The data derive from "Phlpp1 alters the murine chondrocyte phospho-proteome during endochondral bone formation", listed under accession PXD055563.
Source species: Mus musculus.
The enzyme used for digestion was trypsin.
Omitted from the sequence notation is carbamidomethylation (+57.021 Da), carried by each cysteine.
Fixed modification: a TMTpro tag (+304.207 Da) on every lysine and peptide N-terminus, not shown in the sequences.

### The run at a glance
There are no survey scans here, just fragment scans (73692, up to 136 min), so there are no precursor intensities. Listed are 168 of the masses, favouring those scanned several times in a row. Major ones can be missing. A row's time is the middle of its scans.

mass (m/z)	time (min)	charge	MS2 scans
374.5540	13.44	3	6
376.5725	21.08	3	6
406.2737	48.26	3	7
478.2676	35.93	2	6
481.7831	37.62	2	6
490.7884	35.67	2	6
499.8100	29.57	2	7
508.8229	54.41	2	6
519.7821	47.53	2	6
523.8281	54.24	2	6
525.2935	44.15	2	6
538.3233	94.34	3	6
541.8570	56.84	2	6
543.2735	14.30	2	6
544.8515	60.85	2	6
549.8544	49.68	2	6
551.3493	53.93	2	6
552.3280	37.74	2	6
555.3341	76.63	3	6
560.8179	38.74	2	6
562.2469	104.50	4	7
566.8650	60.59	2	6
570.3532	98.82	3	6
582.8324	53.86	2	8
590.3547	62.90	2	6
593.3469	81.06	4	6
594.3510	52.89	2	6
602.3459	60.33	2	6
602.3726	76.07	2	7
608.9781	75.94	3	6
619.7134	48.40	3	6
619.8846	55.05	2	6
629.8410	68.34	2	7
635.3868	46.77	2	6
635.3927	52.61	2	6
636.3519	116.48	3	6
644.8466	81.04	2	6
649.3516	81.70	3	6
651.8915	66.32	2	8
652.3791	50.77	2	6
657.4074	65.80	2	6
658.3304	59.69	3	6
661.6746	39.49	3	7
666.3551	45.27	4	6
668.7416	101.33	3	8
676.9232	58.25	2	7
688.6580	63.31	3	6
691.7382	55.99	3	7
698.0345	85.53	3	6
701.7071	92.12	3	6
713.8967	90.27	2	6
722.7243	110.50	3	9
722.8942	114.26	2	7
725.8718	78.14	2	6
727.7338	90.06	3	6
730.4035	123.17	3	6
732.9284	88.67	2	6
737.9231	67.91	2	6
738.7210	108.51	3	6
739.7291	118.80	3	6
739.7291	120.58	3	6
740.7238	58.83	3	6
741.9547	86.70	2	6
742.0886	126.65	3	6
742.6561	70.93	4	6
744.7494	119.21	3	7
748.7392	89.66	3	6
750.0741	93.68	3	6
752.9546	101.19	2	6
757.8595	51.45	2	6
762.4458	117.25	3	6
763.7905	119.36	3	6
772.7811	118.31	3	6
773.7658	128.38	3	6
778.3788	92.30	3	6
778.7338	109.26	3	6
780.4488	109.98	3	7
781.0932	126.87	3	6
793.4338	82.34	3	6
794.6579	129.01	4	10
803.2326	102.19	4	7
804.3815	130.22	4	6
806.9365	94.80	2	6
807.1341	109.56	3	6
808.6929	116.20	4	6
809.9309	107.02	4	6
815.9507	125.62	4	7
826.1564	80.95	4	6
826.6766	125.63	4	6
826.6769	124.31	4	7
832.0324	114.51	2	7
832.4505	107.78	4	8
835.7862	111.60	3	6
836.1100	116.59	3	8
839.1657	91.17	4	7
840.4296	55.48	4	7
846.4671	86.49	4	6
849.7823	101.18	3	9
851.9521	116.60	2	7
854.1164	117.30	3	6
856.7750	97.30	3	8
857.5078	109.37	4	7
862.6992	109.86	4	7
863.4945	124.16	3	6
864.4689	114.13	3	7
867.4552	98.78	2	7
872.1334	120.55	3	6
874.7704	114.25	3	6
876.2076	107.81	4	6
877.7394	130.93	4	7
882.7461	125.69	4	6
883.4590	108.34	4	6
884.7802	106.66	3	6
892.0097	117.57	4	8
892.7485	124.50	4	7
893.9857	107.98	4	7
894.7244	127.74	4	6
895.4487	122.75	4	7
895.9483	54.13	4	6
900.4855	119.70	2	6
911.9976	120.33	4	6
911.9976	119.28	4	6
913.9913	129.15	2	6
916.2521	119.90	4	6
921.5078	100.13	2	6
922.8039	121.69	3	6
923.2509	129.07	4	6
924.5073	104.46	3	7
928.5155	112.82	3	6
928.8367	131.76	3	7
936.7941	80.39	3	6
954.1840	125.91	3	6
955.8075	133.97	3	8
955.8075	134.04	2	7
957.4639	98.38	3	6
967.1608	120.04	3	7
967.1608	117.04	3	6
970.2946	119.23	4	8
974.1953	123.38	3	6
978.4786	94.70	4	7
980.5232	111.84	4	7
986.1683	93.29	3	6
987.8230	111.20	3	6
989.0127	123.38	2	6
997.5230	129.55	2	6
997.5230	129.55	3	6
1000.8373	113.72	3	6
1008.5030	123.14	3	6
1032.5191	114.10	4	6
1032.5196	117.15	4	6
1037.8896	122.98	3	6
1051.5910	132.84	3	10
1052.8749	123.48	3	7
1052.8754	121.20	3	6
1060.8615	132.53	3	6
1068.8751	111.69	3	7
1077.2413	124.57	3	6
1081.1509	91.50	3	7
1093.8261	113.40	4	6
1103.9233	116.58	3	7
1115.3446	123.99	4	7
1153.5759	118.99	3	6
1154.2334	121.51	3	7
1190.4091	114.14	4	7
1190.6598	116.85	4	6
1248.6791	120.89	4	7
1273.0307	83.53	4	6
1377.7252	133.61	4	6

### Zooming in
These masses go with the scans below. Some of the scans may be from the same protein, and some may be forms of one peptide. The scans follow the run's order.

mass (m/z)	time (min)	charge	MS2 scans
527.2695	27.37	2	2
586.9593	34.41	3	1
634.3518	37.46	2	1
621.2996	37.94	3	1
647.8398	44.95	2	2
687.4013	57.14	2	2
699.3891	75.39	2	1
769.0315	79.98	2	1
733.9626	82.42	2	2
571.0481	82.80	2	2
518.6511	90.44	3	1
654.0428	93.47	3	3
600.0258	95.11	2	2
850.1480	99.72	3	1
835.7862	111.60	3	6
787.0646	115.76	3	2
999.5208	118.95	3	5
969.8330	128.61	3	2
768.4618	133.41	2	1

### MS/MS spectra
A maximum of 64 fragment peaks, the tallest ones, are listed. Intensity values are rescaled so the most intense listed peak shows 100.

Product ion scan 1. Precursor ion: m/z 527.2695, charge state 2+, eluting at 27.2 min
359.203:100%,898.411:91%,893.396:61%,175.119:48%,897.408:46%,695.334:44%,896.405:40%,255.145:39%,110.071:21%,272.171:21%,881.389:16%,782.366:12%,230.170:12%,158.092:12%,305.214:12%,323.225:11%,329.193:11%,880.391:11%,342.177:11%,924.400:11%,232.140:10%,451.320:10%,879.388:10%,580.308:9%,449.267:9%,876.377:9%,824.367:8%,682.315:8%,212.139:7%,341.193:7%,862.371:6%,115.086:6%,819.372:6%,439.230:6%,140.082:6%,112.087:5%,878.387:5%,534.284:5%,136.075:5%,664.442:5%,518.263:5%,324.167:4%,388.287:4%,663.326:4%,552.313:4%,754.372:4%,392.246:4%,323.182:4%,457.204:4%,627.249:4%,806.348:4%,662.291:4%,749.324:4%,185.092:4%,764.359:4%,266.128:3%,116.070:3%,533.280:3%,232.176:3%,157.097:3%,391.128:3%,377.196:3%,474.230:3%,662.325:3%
Explained peaks: 175.119: y1; 272.171: y2; 359.203: y3; 474.230: y4; 662.291: y6; 392.246: b1; 449.267: b2; 580.308: b3; 695.334: b4; 782.366: b5; 158.092: y1-17; 255.145: y2-17; 341.193: y3-18; 342.177: y3-17; 457.204: y4-17; 764.359: b5-18; 552.313: a3; 754.372: a5; 518.263: precursor-18^2; 391.128: internal GMDS; 112.087: imm. R-17; 305.214: cleaved tag
Potential peptides: {"SGMDSPR": "99%"}
Looks chimeric with: NDEVHQDTYR/3 at m/z 527.59, with 439.230: y3; 534.284: b2; 663.326: b3; 682.315: y5; 819.372: y6

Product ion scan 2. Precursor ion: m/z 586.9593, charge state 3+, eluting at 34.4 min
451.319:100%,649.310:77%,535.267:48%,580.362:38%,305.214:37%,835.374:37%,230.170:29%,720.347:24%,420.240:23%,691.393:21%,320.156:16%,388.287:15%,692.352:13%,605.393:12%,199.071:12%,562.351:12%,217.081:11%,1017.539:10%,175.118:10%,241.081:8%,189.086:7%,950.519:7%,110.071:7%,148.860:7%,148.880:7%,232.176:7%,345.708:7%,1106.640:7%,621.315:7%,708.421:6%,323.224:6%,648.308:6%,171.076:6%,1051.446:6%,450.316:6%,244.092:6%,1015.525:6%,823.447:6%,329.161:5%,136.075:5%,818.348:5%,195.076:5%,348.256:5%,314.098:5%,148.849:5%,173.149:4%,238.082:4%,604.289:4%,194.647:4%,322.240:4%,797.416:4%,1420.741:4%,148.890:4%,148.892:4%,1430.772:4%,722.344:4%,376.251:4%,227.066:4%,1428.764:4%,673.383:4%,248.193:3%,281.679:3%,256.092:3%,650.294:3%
Explained peaks: 451.319: y1; 580.362: y2; 708.421: y3; 823.447: y4; 420.240: b1; 535.267: b2; 649.310: b3; 720.347: b4; 835.374: b5; 1051.446: b7; 562.351: y2-18; 281.679: y2-18^2; 691.393: y3-17; 345.708: y3-18^2; 604.289: y8-17^2; 818.348: b5-17; 621.315: a3; 692.352: a4; 189.086: internal DT-28; 199.071: internal DT-18; 217.081: internal DT; 244.092: internal DQ; 305.214: cleaved tag
Potential peptides: {"DDNADTDQEK": "99%"}

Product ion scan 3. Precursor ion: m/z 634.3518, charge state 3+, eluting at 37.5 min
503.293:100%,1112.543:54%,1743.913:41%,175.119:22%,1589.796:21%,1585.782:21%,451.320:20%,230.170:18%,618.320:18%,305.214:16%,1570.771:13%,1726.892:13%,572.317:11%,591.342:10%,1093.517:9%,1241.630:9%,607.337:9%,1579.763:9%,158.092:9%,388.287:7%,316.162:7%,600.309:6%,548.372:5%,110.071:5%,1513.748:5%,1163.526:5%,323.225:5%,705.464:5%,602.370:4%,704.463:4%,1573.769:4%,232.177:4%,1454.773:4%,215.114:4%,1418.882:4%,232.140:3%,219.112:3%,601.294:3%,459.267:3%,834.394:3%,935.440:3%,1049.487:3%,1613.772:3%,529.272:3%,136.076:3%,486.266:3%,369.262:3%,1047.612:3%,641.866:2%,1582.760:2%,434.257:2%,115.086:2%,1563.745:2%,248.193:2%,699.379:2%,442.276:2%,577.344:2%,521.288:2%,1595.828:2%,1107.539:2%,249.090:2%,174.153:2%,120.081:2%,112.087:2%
Explained peaks: 175.119: y1; 232.140: y2; 503.293: y5; 618.320: y6; 834.394: y8; 935.440: y9; 1049.487: y10; 1163.526: y11; 369.262: b1^2; 577.344: b5^2; 641.866: b6^2; 699.379: b7^2; 1454.773: b8; 158.092: y1-17; 215.114: y2-17; 316.162: y3-17; 486.266: y5-17; 600.309: y6-18; 601.294: y6-17; 112.087: imm. R-17; 305.214: cleaved tag
Potential peptides: {"KNNTSEN[+0.9840]GLTGR via the M+1 peak": "90%"}

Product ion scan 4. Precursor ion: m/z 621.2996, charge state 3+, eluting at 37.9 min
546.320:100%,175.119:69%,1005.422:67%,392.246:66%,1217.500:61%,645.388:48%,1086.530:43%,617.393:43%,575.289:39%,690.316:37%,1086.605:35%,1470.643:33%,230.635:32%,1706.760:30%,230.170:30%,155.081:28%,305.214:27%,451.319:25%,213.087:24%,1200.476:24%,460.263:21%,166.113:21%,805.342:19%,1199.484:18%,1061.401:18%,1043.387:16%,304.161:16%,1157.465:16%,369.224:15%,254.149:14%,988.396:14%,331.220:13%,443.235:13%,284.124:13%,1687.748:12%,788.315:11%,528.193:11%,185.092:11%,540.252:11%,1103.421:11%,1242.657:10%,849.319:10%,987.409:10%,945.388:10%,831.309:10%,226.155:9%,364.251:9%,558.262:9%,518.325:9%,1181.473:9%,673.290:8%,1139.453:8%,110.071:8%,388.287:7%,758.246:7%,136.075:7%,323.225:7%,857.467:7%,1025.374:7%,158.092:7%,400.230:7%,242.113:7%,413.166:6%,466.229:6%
Explained peaks: 175.119: y1; 331.220: y2; 166.113: y2^2; 460.263: y3; 230.635: y3^2; 575.289: y4; 690.316: y5; 805.342: y6; 1005.422: y8; 1217.500: y10; 1470.643: y13; 392.246: b1; 546.320: b3; 645.388: b4; 857.467: b6; 158.092: y1-17; 443.235: y3-17; 558.262: y4-17; 673.290: y5-17; 788.315: y6-17; 987.409: y8-18; 988.396: y8-17; 1103.421: y9-17; 1199.484: y10-18; 1200.476: y10-17; 364.251: a1; 518.325: a3; 617.393: a4; 155.081: internal PG; 185.092: internal PD-28; 213.087: internal PD; 254.149: internal PGV; 284.124: internal PDA; 413.166: internal PDAE; 466.229: internal PGVPD; 528.193: internal PDAED; 305.214: cleaved tag
Potential peptides: {"SPGVPDAEDDDERR": "99%"}

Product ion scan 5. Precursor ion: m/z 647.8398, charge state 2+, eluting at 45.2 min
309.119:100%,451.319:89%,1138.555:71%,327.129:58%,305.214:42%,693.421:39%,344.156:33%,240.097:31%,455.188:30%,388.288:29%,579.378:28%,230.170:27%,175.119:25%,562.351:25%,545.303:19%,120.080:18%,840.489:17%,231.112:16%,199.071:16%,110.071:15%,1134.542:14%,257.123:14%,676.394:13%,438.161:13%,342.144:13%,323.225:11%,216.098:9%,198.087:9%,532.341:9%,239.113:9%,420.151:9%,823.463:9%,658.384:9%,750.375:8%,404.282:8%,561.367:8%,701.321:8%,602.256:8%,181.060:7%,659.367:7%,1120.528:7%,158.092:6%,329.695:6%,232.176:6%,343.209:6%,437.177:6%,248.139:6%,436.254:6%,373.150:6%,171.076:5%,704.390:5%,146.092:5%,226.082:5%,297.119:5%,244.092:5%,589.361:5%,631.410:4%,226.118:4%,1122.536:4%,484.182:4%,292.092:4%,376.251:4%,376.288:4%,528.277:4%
Explained peaks: 175.119: y1; 545.303: y4; 436.254: b1; 750.375: b4; 158.092: y1-17; 528.277: y4-17; 305.214: cleaved tag
Potential peptides: {"MAQDQLER": "45%", "something unlisted": "55%"}

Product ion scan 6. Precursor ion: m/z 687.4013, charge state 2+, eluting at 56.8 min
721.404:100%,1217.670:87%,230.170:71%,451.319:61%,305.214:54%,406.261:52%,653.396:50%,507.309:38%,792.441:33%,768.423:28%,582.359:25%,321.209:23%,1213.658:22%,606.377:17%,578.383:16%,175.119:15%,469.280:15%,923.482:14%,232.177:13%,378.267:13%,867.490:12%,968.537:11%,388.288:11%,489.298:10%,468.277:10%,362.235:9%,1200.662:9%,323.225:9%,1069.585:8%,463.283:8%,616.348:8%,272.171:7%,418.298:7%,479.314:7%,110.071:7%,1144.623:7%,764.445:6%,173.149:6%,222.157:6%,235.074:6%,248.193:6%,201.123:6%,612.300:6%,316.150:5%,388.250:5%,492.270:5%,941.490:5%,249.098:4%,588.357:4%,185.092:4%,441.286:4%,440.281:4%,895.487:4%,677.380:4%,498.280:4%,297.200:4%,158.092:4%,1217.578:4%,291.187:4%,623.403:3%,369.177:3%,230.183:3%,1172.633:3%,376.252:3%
Explained peaks: 451.319: y1; 582.359: y2; 653.396: y3; 768.423: y4; 867.490: y5; 968.537: y6; 406.261: b1; 507.309: b2; 606.377: b3; 721.404: b4; 792.441: b5; 923.482: b6; 489.298: b2-18; 378.267: a1; 479.314: a2; 578.383: a3; 764.445: a5; 895.487: a6; 201.123: internal TV; 316.150: internal TVD; 305.214: cleaved tag
Potential peptides: {"TTVDAMK": "99%"}

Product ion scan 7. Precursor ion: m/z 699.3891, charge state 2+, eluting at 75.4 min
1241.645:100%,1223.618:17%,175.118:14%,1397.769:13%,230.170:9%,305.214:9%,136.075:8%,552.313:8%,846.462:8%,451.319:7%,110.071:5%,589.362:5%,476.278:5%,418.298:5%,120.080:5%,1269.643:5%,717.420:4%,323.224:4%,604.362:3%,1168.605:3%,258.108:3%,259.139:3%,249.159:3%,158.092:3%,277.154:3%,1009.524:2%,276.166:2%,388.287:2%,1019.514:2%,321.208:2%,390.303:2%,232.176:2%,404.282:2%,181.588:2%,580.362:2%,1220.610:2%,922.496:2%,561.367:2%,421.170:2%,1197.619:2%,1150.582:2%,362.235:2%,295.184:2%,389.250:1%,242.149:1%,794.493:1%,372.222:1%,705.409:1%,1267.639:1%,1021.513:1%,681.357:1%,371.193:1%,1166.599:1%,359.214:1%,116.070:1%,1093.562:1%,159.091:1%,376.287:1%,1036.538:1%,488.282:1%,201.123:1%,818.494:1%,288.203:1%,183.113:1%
Explained peaks: 175.118: y1; 276.166: y2; 389.250: y3; 552.313: y4; 681.357: y5; 922.496: y7; 1036.538: y8; 362.235: b1; 476.278: b2; 589.362: b3; 717.420: b4; 846.462: b5; 1009.524: b6; 158.092: y1-17; 259.139: y2-17; 372.222: y3-17; 1019.514: y8-17; 561.367: a3; 1397.769: precursor; 371.193: internal LQE; 421.170: internal QEY; 136.075: imm. Y; 305.214: cleaved tag
Potential peptides: {"GNLQEYLTR": "99%"}

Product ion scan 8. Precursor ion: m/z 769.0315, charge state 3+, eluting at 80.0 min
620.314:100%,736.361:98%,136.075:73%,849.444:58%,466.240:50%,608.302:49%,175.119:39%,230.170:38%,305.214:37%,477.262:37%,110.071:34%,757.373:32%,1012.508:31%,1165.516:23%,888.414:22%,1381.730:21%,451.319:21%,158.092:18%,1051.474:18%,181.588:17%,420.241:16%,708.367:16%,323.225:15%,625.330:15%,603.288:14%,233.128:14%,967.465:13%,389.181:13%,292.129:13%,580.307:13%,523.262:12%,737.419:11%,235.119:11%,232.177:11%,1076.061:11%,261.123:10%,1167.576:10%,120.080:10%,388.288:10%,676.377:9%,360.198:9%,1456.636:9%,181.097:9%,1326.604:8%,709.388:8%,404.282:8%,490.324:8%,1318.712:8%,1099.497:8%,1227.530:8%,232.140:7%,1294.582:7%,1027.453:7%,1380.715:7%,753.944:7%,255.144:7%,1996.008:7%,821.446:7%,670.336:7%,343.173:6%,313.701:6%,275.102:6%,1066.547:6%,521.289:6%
Explained peaks: 175.119: y1; 232.140: y2; 360.198: y3; 523.262: y4; 620.314: y5; 757.373: y6; 888.414: y7; 1051.474: y8; 1165.516: y9; 1456.636: y11; 420.241: b1; 477.262: b2; 608.302: b3; 736.361: b4; 849.444: b5; 1012.508: b6; 158.092: y1-17; 343.173: y3-17; 603.288: y5-17; 580.307: a3; 708.367: a4; 821.446: a5; 233.128: internal PY-28; 235.119: internal HP; 261.123: internal PY; 292.129: internal YQ; 389.181: internal PYQ; 110.071: imm. H; 136.075: imm. Y; 305.214: cleaved tag
Potential peptides: {"DGMQLYQNYMHPYQGR": "99%"}

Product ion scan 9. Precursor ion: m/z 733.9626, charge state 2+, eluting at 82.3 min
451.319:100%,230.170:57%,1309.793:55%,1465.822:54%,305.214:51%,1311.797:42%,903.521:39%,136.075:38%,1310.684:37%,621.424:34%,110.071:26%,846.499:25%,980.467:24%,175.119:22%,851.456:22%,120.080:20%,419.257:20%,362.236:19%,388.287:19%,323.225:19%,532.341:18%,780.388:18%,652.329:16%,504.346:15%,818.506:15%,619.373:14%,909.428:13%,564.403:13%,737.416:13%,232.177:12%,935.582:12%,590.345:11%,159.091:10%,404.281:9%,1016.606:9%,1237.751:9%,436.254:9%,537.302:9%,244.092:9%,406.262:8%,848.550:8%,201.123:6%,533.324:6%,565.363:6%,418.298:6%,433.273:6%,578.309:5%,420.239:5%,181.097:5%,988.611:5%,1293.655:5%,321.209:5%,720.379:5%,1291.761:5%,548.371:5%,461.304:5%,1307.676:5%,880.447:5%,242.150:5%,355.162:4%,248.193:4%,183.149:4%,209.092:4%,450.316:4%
Explained peaks: 451.319: y1; 564.403: y2; 621.424: y3; 848.550: y5; 935.582: y6; 362.236: b1; 419.257: b2; 532.341: b3; 619.373: b4; 846.499: b6; 903.521: b7; 1016.606: b8; 504.346: a3; 818.506: a6; 988.611: a8; 305.214: cleaved tag
Potential peptides: {"GGLSNLGIK": "99%"}

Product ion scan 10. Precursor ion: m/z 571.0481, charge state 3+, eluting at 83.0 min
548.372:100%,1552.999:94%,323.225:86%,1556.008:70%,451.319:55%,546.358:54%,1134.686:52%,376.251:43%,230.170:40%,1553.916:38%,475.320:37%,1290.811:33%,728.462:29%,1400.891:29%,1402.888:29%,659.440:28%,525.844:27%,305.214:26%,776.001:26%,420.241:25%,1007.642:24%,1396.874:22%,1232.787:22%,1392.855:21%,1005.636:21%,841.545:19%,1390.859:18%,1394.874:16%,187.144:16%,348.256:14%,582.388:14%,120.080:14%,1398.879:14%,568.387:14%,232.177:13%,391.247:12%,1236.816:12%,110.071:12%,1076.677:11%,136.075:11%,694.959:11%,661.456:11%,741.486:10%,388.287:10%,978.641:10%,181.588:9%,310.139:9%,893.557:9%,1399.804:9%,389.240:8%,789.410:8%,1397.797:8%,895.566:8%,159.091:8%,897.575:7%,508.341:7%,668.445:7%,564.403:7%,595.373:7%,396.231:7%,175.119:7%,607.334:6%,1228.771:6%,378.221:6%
Explained peaks: 451.319: y1; 548.372: y2; 661.456: y3; 668.445: y6^2; 376.251: b1; 525.844: b4^2; 582.388: b5^2; 659.440: y6-18^2; 348.256: a1; 305.214: cleaved tag
Potential peptides: {"AKEIIPK": "40%", "AKEILPK": "40%", "something unlisted": "20%"}

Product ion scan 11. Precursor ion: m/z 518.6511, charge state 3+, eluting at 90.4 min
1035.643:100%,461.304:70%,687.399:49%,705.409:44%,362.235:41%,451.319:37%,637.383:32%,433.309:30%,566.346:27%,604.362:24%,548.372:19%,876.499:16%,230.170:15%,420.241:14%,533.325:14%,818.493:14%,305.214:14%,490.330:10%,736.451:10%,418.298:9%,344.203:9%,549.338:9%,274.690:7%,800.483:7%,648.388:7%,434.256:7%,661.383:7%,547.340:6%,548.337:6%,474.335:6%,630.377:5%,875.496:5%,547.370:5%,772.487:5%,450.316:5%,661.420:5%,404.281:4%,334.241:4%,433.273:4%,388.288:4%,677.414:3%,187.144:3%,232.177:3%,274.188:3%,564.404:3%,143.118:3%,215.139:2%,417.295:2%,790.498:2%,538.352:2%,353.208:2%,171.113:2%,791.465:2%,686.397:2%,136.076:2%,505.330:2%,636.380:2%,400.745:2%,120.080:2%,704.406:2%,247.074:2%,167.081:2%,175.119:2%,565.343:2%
Explained peaks: 451.319: y1; 566.346: y2; 637.383: y3; 736.451: y4; 420.241: b1; 533.325: b2; 604.362: b3; 705.409: b4; 818.493: b5; 433.309: y1-18; 548.337: y2-18; 687.399: b4-18; 800.483: b5-18; 505.330: a2; 677.414: a4; 790.498: a5; 305.214: cleaved tag
Potential peptides: {"DIATIVADK": "99%"}

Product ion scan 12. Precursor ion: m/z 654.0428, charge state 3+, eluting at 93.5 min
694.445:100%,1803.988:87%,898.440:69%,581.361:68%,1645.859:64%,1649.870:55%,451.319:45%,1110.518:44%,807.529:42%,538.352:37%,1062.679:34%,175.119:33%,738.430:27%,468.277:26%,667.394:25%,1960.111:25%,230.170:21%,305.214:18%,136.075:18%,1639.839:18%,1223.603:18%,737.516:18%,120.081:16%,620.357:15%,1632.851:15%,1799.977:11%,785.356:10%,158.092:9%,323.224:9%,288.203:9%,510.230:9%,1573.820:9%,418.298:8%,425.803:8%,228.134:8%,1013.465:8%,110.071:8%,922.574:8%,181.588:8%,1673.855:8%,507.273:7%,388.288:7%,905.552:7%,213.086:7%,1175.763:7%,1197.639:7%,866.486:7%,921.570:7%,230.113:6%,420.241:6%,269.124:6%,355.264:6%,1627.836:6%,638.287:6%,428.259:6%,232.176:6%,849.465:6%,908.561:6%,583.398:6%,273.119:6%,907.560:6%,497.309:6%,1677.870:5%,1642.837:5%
Explained peaks: 175.119: y1; 510.230: y4; 638.287: y5; 785.356: y6; 898.440: y7; 1013.465: y8; 1110.518: y9; 1223.603: y10; 737.516: b1; 425.803: b2^2; 1062.679: b4; 1175.763: b5; 158.092: y1-17; 273.119: y2-17; 1960.111: precursor; 120.081: imm. F; 136.075: imm. Y; 305.214: cleaved tag
Potential peptides: {"KLPDIFQGYDR": "99%"}
Looks chimeric with: YLILNATQAESK/3 at m/z 653.72, with 451.319: y1; 538.352: y2; 581.361: b2; 667.394: y3; 694.445: b3; 738.430: y4; 807.529: b4; 866.486: y5; 921.570: b5

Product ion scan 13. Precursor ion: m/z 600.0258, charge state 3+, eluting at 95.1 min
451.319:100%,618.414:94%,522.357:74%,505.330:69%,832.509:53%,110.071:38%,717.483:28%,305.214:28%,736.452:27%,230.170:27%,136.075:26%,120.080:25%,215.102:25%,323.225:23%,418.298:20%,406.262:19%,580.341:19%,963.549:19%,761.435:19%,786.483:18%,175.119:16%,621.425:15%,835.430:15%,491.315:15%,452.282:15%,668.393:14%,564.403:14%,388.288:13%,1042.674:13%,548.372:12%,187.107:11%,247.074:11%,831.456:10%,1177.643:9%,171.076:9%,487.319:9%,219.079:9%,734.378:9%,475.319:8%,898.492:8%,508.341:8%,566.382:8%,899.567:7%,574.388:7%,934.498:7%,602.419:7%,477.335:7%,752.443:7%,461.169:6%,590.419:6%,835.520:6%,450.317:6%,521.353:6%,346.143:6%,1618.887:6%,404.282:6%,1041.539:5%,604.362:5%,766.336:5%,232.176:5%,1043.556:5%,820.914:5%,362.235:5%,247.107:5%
Explained peaks: 451.319: y1; 522.357: y2; 621.425: y3; 736.452: y4; 835.520: y5; 406.262: b1; 505.330: b2; 618.414: b3; 717.483: b4; 832.509: b5; 963.549: b6; 1177.643: b8; 487.319: b2-18; 477.335: a2; 590.419: a3; 187.107: internal VN[+0.9840]-28; 215.102: internal VN[+0.9840]; 219.079: internal N[+0.9840]M-28; 247.074: internal N[+0.9840]M; 346.143: internal VN[+0.9840]M; 461.169: internal N[+0.9840]MVD; 305.214: cleaved tag
Potential peptides: {"TVIVN[+0.9840]MVDVAK": "99%"}

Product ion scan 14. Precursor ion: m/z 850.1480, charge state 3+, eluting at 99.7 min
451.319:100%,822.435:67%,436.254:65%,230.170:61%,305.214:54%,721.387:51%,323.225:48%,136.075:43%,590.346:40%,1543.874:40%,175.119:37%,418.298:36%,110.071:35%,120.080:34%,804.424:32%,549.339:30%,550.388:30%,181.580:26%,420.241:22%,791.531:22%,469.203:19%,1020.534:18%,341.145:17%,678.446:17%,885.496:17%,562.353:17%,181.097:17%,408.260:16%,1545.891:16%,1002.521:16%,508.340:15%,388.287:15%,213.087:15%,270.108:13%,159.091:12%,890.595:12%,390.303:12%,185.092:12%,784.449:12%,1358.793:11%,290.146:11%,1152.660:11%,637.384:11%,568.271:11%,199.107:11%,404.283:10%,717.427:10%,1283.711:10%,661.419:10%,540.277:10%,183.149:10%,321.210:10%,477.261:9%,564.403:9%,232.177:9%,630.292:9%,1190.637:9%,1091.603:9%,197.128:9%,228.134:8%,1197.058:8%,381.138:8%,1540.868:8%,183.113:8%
Explained peaks: 451.319: y1; 550.388: y2; 678.446: y3; 791.531: y4; 890.595: y5; 1358.793: y10; 420.241: b1; 477.261: b2; 590.346: b3; 721.387: b4; 822.435: b5; 1020.534: b7; 1190.637: b9; 661.419: y3-17; 804.424: b5-18; 1002.521: b7-18; 562.353: a3; 270.108: internal PN[+0.9840]G; 341.145: internal APN[+0.9840]G; 469.203: internal PN[+0.9840]GAQ; 568.271: internal PN[+0.9840]GAQV; 305.214: cleaved tag
Potential peptides: {"DGLMTPTVAPN[+0.9840]GAQVLQVK": "85%", "something unlisted": "15%"}

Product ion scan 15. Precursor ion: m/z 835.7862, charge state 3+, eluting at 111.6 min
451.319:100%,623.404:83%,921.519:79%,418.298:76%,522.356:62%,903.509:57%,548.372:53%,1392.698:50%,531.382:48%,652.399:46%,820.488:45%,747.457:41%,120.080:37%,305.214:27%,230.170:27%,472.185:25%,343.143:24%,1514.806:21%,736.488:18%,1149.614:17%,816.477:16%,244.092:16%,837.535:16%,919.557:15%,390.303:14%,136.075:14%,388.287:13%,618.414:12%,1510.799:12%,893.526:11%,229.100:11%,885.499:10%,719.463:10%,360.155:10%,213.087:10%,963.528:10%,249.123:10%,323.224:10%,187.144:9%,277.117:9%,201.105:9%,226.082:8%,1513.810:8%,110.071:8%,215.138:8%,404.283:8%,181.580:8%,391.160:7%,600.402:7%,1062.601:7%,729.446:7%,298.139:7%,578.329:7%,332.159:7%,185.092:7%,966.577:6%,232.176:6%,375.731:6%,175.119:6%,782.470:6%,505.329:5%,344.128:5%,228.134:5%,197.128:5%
Explained peaks: 451.319: y1; 522.356: y2; 623.404: y3; 736.488: y4; 837.535: y5; 966.577: y6; 418.298: b1; 531.382: b2; 618.414: b3; 747.457: b4; 921.519: b6; 1149.614: b8; 1392.698: b10; 505.329: y2-17; 719.463: y4-17; 600.402: b3-18; 729.446: b4-18; 816.477: b5-18; 903.509: b6-18; 390.303: a1; 893.526: a6; 185.092: internal SP; 187.144: internal TL-28; 197.128: internal TL-18; 201.105: internal PM-28; 215.138: internal TL; 226.082: internal NE-18; 229.100: internal PM; 244.092: internal NE; 249.123: internal EF-28; 277.117: internal EF; 343.143: internal PMN; 391.160: internal NEF; 472.185: internal PMNE; 120.080: imm. F; 305.214: cleaved tag
Potential peptides: {"LISESSPMNEFETLTAK": "99%"}

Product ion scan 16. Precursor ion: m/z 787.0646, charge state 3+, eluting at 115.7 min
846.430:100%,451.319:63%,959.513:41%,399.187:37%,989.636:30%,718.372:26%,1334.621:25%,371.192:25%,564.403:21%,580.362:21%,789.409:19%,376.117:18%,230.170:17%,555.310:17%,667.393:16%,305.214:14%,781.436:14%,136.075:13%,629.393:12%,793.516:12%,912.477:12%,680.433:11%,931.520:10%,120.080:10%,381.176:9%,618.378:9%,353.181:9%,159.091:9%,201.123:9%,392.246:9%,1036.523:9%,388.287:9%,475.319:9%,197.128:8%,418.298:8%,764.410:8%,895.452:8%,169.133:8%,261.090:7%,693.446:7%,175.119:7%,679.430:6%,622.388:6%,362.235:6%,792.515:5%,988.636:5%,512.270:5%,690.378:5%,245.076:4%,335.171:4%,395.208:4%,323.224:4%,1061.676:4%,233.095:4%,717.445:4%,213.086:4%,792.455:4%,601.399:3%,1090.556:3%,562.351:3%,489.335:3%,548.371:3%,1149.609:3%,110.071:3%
Explained peaks: 451.319: y1; 580.362: y2; 667.393: y3; 781.436: y4; 912.477: y5; 392.246: b1; 555.310: b2; 718.372: b3; 789.409: b4; 846.430: b5; 959.513: b6; 1090.556: b7; 1334.621: b9; 562.351: y2-18; 764.410: y4-17; 895.452: y5-17; 690.378: a3; 931.520: a6; 233.095: internal ME-28; 245.076: internal ED; 261.090: internal ME; 376.117: internal MED; 136.075: imm. Y; 305.214: cleaved tag
Potential peptides: {"SYYAGIMEDIMNSEK": "99%"}

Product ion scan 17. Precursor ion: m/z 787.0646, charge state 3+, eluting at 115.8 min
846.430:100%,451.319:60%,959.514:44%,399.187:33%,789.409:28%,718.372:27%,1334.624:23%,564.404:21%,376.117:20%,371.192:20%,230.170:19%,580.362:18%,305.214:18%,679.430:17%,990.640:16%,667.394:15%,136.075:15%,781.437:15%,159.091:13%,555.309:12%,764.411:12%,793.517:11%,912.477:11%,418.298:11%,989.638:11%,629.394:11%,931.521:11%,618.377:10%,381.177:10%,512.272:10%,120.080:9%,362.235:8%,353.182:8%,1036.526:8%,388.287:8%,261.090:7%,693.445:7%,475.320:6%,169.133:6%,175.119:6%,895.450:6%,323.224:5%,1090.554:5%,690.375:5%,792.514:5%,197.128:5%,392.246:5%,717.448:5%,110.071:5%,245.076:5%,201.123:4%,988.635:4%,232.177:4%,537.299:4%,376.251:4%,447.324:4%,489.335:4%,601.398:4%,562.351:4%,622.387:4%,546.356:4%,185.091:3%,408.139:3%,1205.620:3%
The same precursor as scan 16 and at about the same time. The peaks in common include scan 16's b6, b7, b9, y1, y2, y3, y4 and y5.
Explained peaks: 451.319: y1; 580.362: y2; 667.394: y3; 781.437: y4; 912.477: y5; 392.246: b1; 555.309: b2; 718.372: b3; 789.409: b4; 846.430: b5; 959.514: b6; 1090.554: b7; 1334.624: b9; 562.351: y2-18; 764.411: y4-17; 895.450: y5-17; 537.299: b2-18; 690.375: a3; 931.521: a6; 245.076: internal ED; 261.090: internal ME; 376.117: internal MED; 136.075: imm. Y; 305.214: cleaved tag
Potential peptides: {"SYYAGIMEDIMNSEK": "99%"}

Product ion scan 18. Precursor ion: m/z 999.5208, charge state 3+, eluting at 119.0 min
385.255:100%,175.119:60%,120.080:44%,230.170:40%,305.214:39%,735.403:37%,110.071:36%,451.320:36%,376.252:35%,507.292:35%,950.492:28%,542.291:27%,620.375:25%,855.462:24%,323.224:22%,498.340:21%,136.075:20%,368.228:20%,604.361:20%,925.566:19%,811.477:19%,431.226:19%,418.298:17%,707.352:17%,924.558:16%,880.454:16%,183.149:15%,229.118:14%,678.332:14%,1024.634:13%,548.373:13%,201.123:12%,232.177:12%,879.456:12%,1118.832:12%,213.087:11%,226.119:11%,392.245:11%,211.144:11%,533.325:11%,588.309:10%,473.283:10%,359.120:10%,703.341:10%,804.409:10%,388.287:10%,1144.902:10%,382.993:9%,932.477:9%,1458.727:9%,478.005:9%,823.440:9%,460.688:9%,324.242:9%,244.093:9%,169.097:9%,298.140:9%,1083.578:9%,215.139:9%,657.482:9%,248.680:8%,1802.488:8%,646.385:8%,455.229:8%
Explained peaks: 175.119: y1; 385.255: y3; 498.340: y4; 811.477: y7; 924.558: y8; 376.252: b1; 507.292: b2; 620.375: b3; 735.403: b4; 879.456: b6; 950.492: b7; 368.228: y3-17; 932.477: b7-18; 359.120: internal DQD; 120.080: imm. F; 305.214: cleaved tag; 925.566: y8 isotope
Potential peptides: {"AMIDSGASGNFIDQDFVIQNAIPLR": "90%"}

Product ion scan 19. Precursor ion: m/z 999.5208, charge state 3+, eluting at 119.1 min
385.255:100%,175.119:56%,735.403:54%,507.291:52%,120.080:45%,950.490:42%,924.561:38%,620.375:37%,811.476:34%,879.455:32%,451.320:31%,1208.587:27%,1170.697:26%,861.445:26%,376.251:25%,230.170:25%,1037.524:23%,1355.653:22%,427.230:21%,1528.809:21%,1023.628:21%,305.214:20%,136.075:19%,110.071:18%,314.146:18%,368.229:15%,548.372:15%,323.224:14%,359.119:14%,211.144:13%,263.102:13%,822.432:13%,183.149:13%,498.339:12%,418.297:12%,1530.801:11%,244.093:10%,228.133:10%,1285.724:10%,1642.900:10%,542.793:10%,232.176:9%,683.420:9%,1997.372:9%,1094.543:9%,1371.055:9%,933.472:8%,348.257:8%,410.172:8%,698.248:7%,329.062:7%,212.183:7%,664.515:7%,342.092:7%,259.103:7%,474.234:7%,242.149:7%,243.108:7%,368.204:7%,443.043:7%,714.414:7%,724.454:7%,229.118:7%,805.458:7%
Same precursor as scan 18 and at about the same time. The peaks in common include scan 18's b4, b6, b7, y1, y3, y4, y7 and y8.
Explained peaks: 175.119: y1; 385.255: y3; 498.339: y4; 683.420: y6; 811.476: y7; 924.561: y8; 1023.628: y9; 1170.697: y10; 1285.724: y11; 1528.809: y13; 376.251: b1; 507.291: b2; 620.375: b3; 735.403: b4; 822.432: b5; 879.455: b6; 950.490: b7; 1037.524: b8; 1094.543: b9; 1208.587: b10; 1355.653: b11; 368.229: y3-17; 861.445: b6-18; 348.257: a1; 183.149: internal IP-28; 211.144: internal IP; 229.118: internal ID; 242.149: internal IQ; 243.108: internal QN; 244.093: internal DQ; 259.103: internal SGN; 263.102: internal DF; 314.146: internal QNA; 359.119: internal DQD; 427.230: internal IQNA; 120.080: imm. F; 305.214: cleaved tag
Potential peptides: {"AMIDSGASGNFIDQDFVIQNAIPLR": "99%"}

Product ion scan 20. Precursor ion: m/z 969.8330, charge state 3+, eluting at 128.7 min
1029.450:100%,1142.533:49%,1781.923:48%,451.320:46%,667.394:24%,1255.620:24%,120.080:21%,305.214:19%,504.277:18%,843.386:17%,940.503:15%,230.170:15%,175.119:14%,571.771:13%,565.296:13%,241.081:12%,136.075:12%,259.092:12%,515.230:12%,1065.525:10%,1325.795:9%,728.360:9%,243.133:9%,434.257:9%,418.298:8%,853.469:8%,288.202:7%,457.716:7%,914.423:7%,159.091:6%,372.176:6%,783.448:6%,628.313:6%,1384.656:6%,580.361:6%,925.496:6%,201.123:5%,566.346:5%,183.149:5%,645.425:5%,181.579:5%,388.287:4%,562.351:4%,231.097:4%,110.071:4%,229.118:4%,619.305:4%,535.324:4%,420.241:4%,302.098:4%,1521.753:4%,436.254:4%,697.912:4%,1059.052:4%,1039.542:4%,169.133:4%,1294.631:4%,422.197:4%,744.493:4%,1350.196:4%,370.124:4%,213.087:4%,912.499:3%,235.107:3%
Explained peaks: 451.320: y1; 580.361: y2; 667.394: y3; 853.469: y4; 940.503: y5; 434.257: b1; 565.296: b2; 728.360: b3; 843.386: b4; 914.423: b5; 1029.450: b6; 1142.533: b7; 1255.620: b8; 1384.656: b9; 562.351: y2-18; 201.123: internal IS; 229.118: internal DL; 231.097: internal EE-28; 241.081: internal EE-18; 243.133: internal LE; 259.092: internal EE; 302.098: internal DAD; 372.176: internal LEE; 136.075: imm. Y; 159.091: imm. W; 305.214: cleaved tag
Potential peptides: {"EMYDADLLEEEVIISWSEK": "99%"}
Looks chimeric with: LNLVEAFVEDSELR/2 at m/z 969.53, with 175.119: y1; 288.202: y2; 504.277: y4; 619.305: y5; 645.425: b3; 744.493: b4; 1065.525: y9

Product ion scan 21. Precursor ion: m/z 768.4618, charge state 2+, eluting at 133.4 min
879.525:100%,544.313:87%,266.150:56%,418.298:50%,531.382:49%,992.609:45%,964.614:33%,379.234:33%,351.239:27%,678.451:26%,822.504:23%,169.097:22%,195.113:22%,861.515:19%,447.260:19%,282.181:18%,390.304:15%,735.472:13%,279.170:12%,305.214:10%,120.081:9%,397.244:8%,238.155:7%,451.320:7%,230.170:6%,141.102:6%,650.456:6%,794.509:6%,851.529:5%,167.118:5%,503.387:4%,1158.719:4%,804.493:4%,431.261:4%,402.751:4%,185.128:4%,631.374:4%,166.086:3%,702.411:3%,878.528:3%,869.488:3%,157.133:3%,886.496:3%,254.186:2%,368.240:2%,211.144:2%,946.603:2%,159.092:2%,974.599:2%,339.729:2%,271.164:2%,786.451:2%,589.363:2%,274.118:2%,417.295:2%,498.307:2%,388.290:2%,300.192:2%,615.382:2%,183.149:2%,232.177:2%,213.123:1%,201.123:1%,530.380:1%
Explained peaks: 166.086: y1; 279.170: y2; 447.260: y4; 544.313: y5; 418.298: b1; 531.382: b2; 678.451: b3; 735.472: b4; 822.504: b5; 879.525: b6; 992.609: b7; 804.493: b5-18; 861.515: b6-18; 974.599: b7-18; 390.304: a1; 503.387: a2; 650.456: a3; 794.509: a5; 851.529: a6; 964.614: a7; 141.102: internal PA-28; 157.133: internal AL-28; 167.118: internal PP-28; 169.097: internal PA; 183.149: internal LP-28; 185.128: internal AL; 195.113: internal PP; 211.144: internal LP; 266.150: internal PPA; 282.181: internal PAL; 379.234: internal LPPA; 120.081: imm. F; 305.214: cleaved tag
Potential peptides: {"LLFGSGLPPALF": "99%"}

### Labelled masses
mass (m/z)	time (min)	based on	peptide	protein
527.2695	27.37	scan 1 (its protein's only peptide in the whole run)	SGMDSPR	Wipf1 (rests on one peptide)
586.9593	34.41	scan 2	DDNADTDQEK	Kif21a
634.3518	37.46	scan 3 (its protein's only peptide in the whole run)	KNNTSEN[+0.9840]GLTGR via the M+1 peak	Gtf3c1 (rests on one peptide)
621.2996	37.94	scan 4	SPGVPDAEDDDERR	Peg10
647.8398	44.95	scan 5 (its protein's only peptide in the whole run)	MAQDQLER (only a guess)	Mindy4, if the peptide is right (rests on one peptide)
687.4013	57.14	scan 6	TTVDAMK	Chmp5
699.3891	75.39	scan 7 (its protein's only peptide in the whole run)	GNLQEYLTR	Tgfbr2 (rests on one peptide)
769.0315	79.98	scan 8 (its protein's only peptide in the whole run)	DGMQLYQNYMHPYQGR	Grb14 (rests on one peptide)
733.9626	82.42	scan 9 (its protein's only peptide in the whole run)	GGLSNLGIK	Trappc6b (rests on one peptide)
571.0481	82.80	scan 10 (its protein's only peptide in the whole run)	AKEIIPK (I or L uncertain)	Enc1 (or a close relative) (rests on one peptide)
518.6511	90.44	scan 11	DIATIVADK	Sbds
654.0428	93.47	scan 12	KLPDIFQGYDR	Fam91a1
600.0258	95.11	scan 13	TVIVN[+0.9840]MVDVAK	Eif5
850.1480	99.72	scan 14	DGLMTPTVAPN[+0.9840]GAQVLQVK	Peg10
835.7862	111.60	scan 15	LISESSPMNEFETLTAK	Kif21a
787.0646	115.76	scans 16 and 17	SYYAGIMEDIMNSEK	Fam91a1
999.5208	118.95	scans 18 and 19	AMIDSGASGNFIDQDFVIQNAIPLR	Peg10
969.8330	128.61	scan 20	EMYDADLLEEEVIISWSEK	Eif5
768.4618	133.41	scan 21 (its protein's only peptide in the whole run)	LLFGSGLPPALF	Psmg2 (rests on one peptide)

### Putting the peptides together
- Scans 2 and 15: 2 peptides of Kinesin-like protein KIF21A (Kif21a, Q9QXL2). These scans cover residues 253-269 and 576-585 of its 1672 residues.
- Scans 4, 14, 18 and 19: 3 peptides of Retrotransposon-derived protein PEG10 (Peg10, Q7TN75). These scans cover residues 30-43, 418-442 and 814-832 of its 958 residues.
- Scans 12, 16 and 17: 2 peptides of Protein FAM91A1 (Fam91a1, Q3UVG3). These scans cover residues 96-110 and 559-569 of its 837 residues.
- Scans 13 and 20: 2 peptides of Eukaryotic translation initiation factor 5 (Eif5, P59325). These scans cover residues 34-44 and 337-355 of its 429 residues.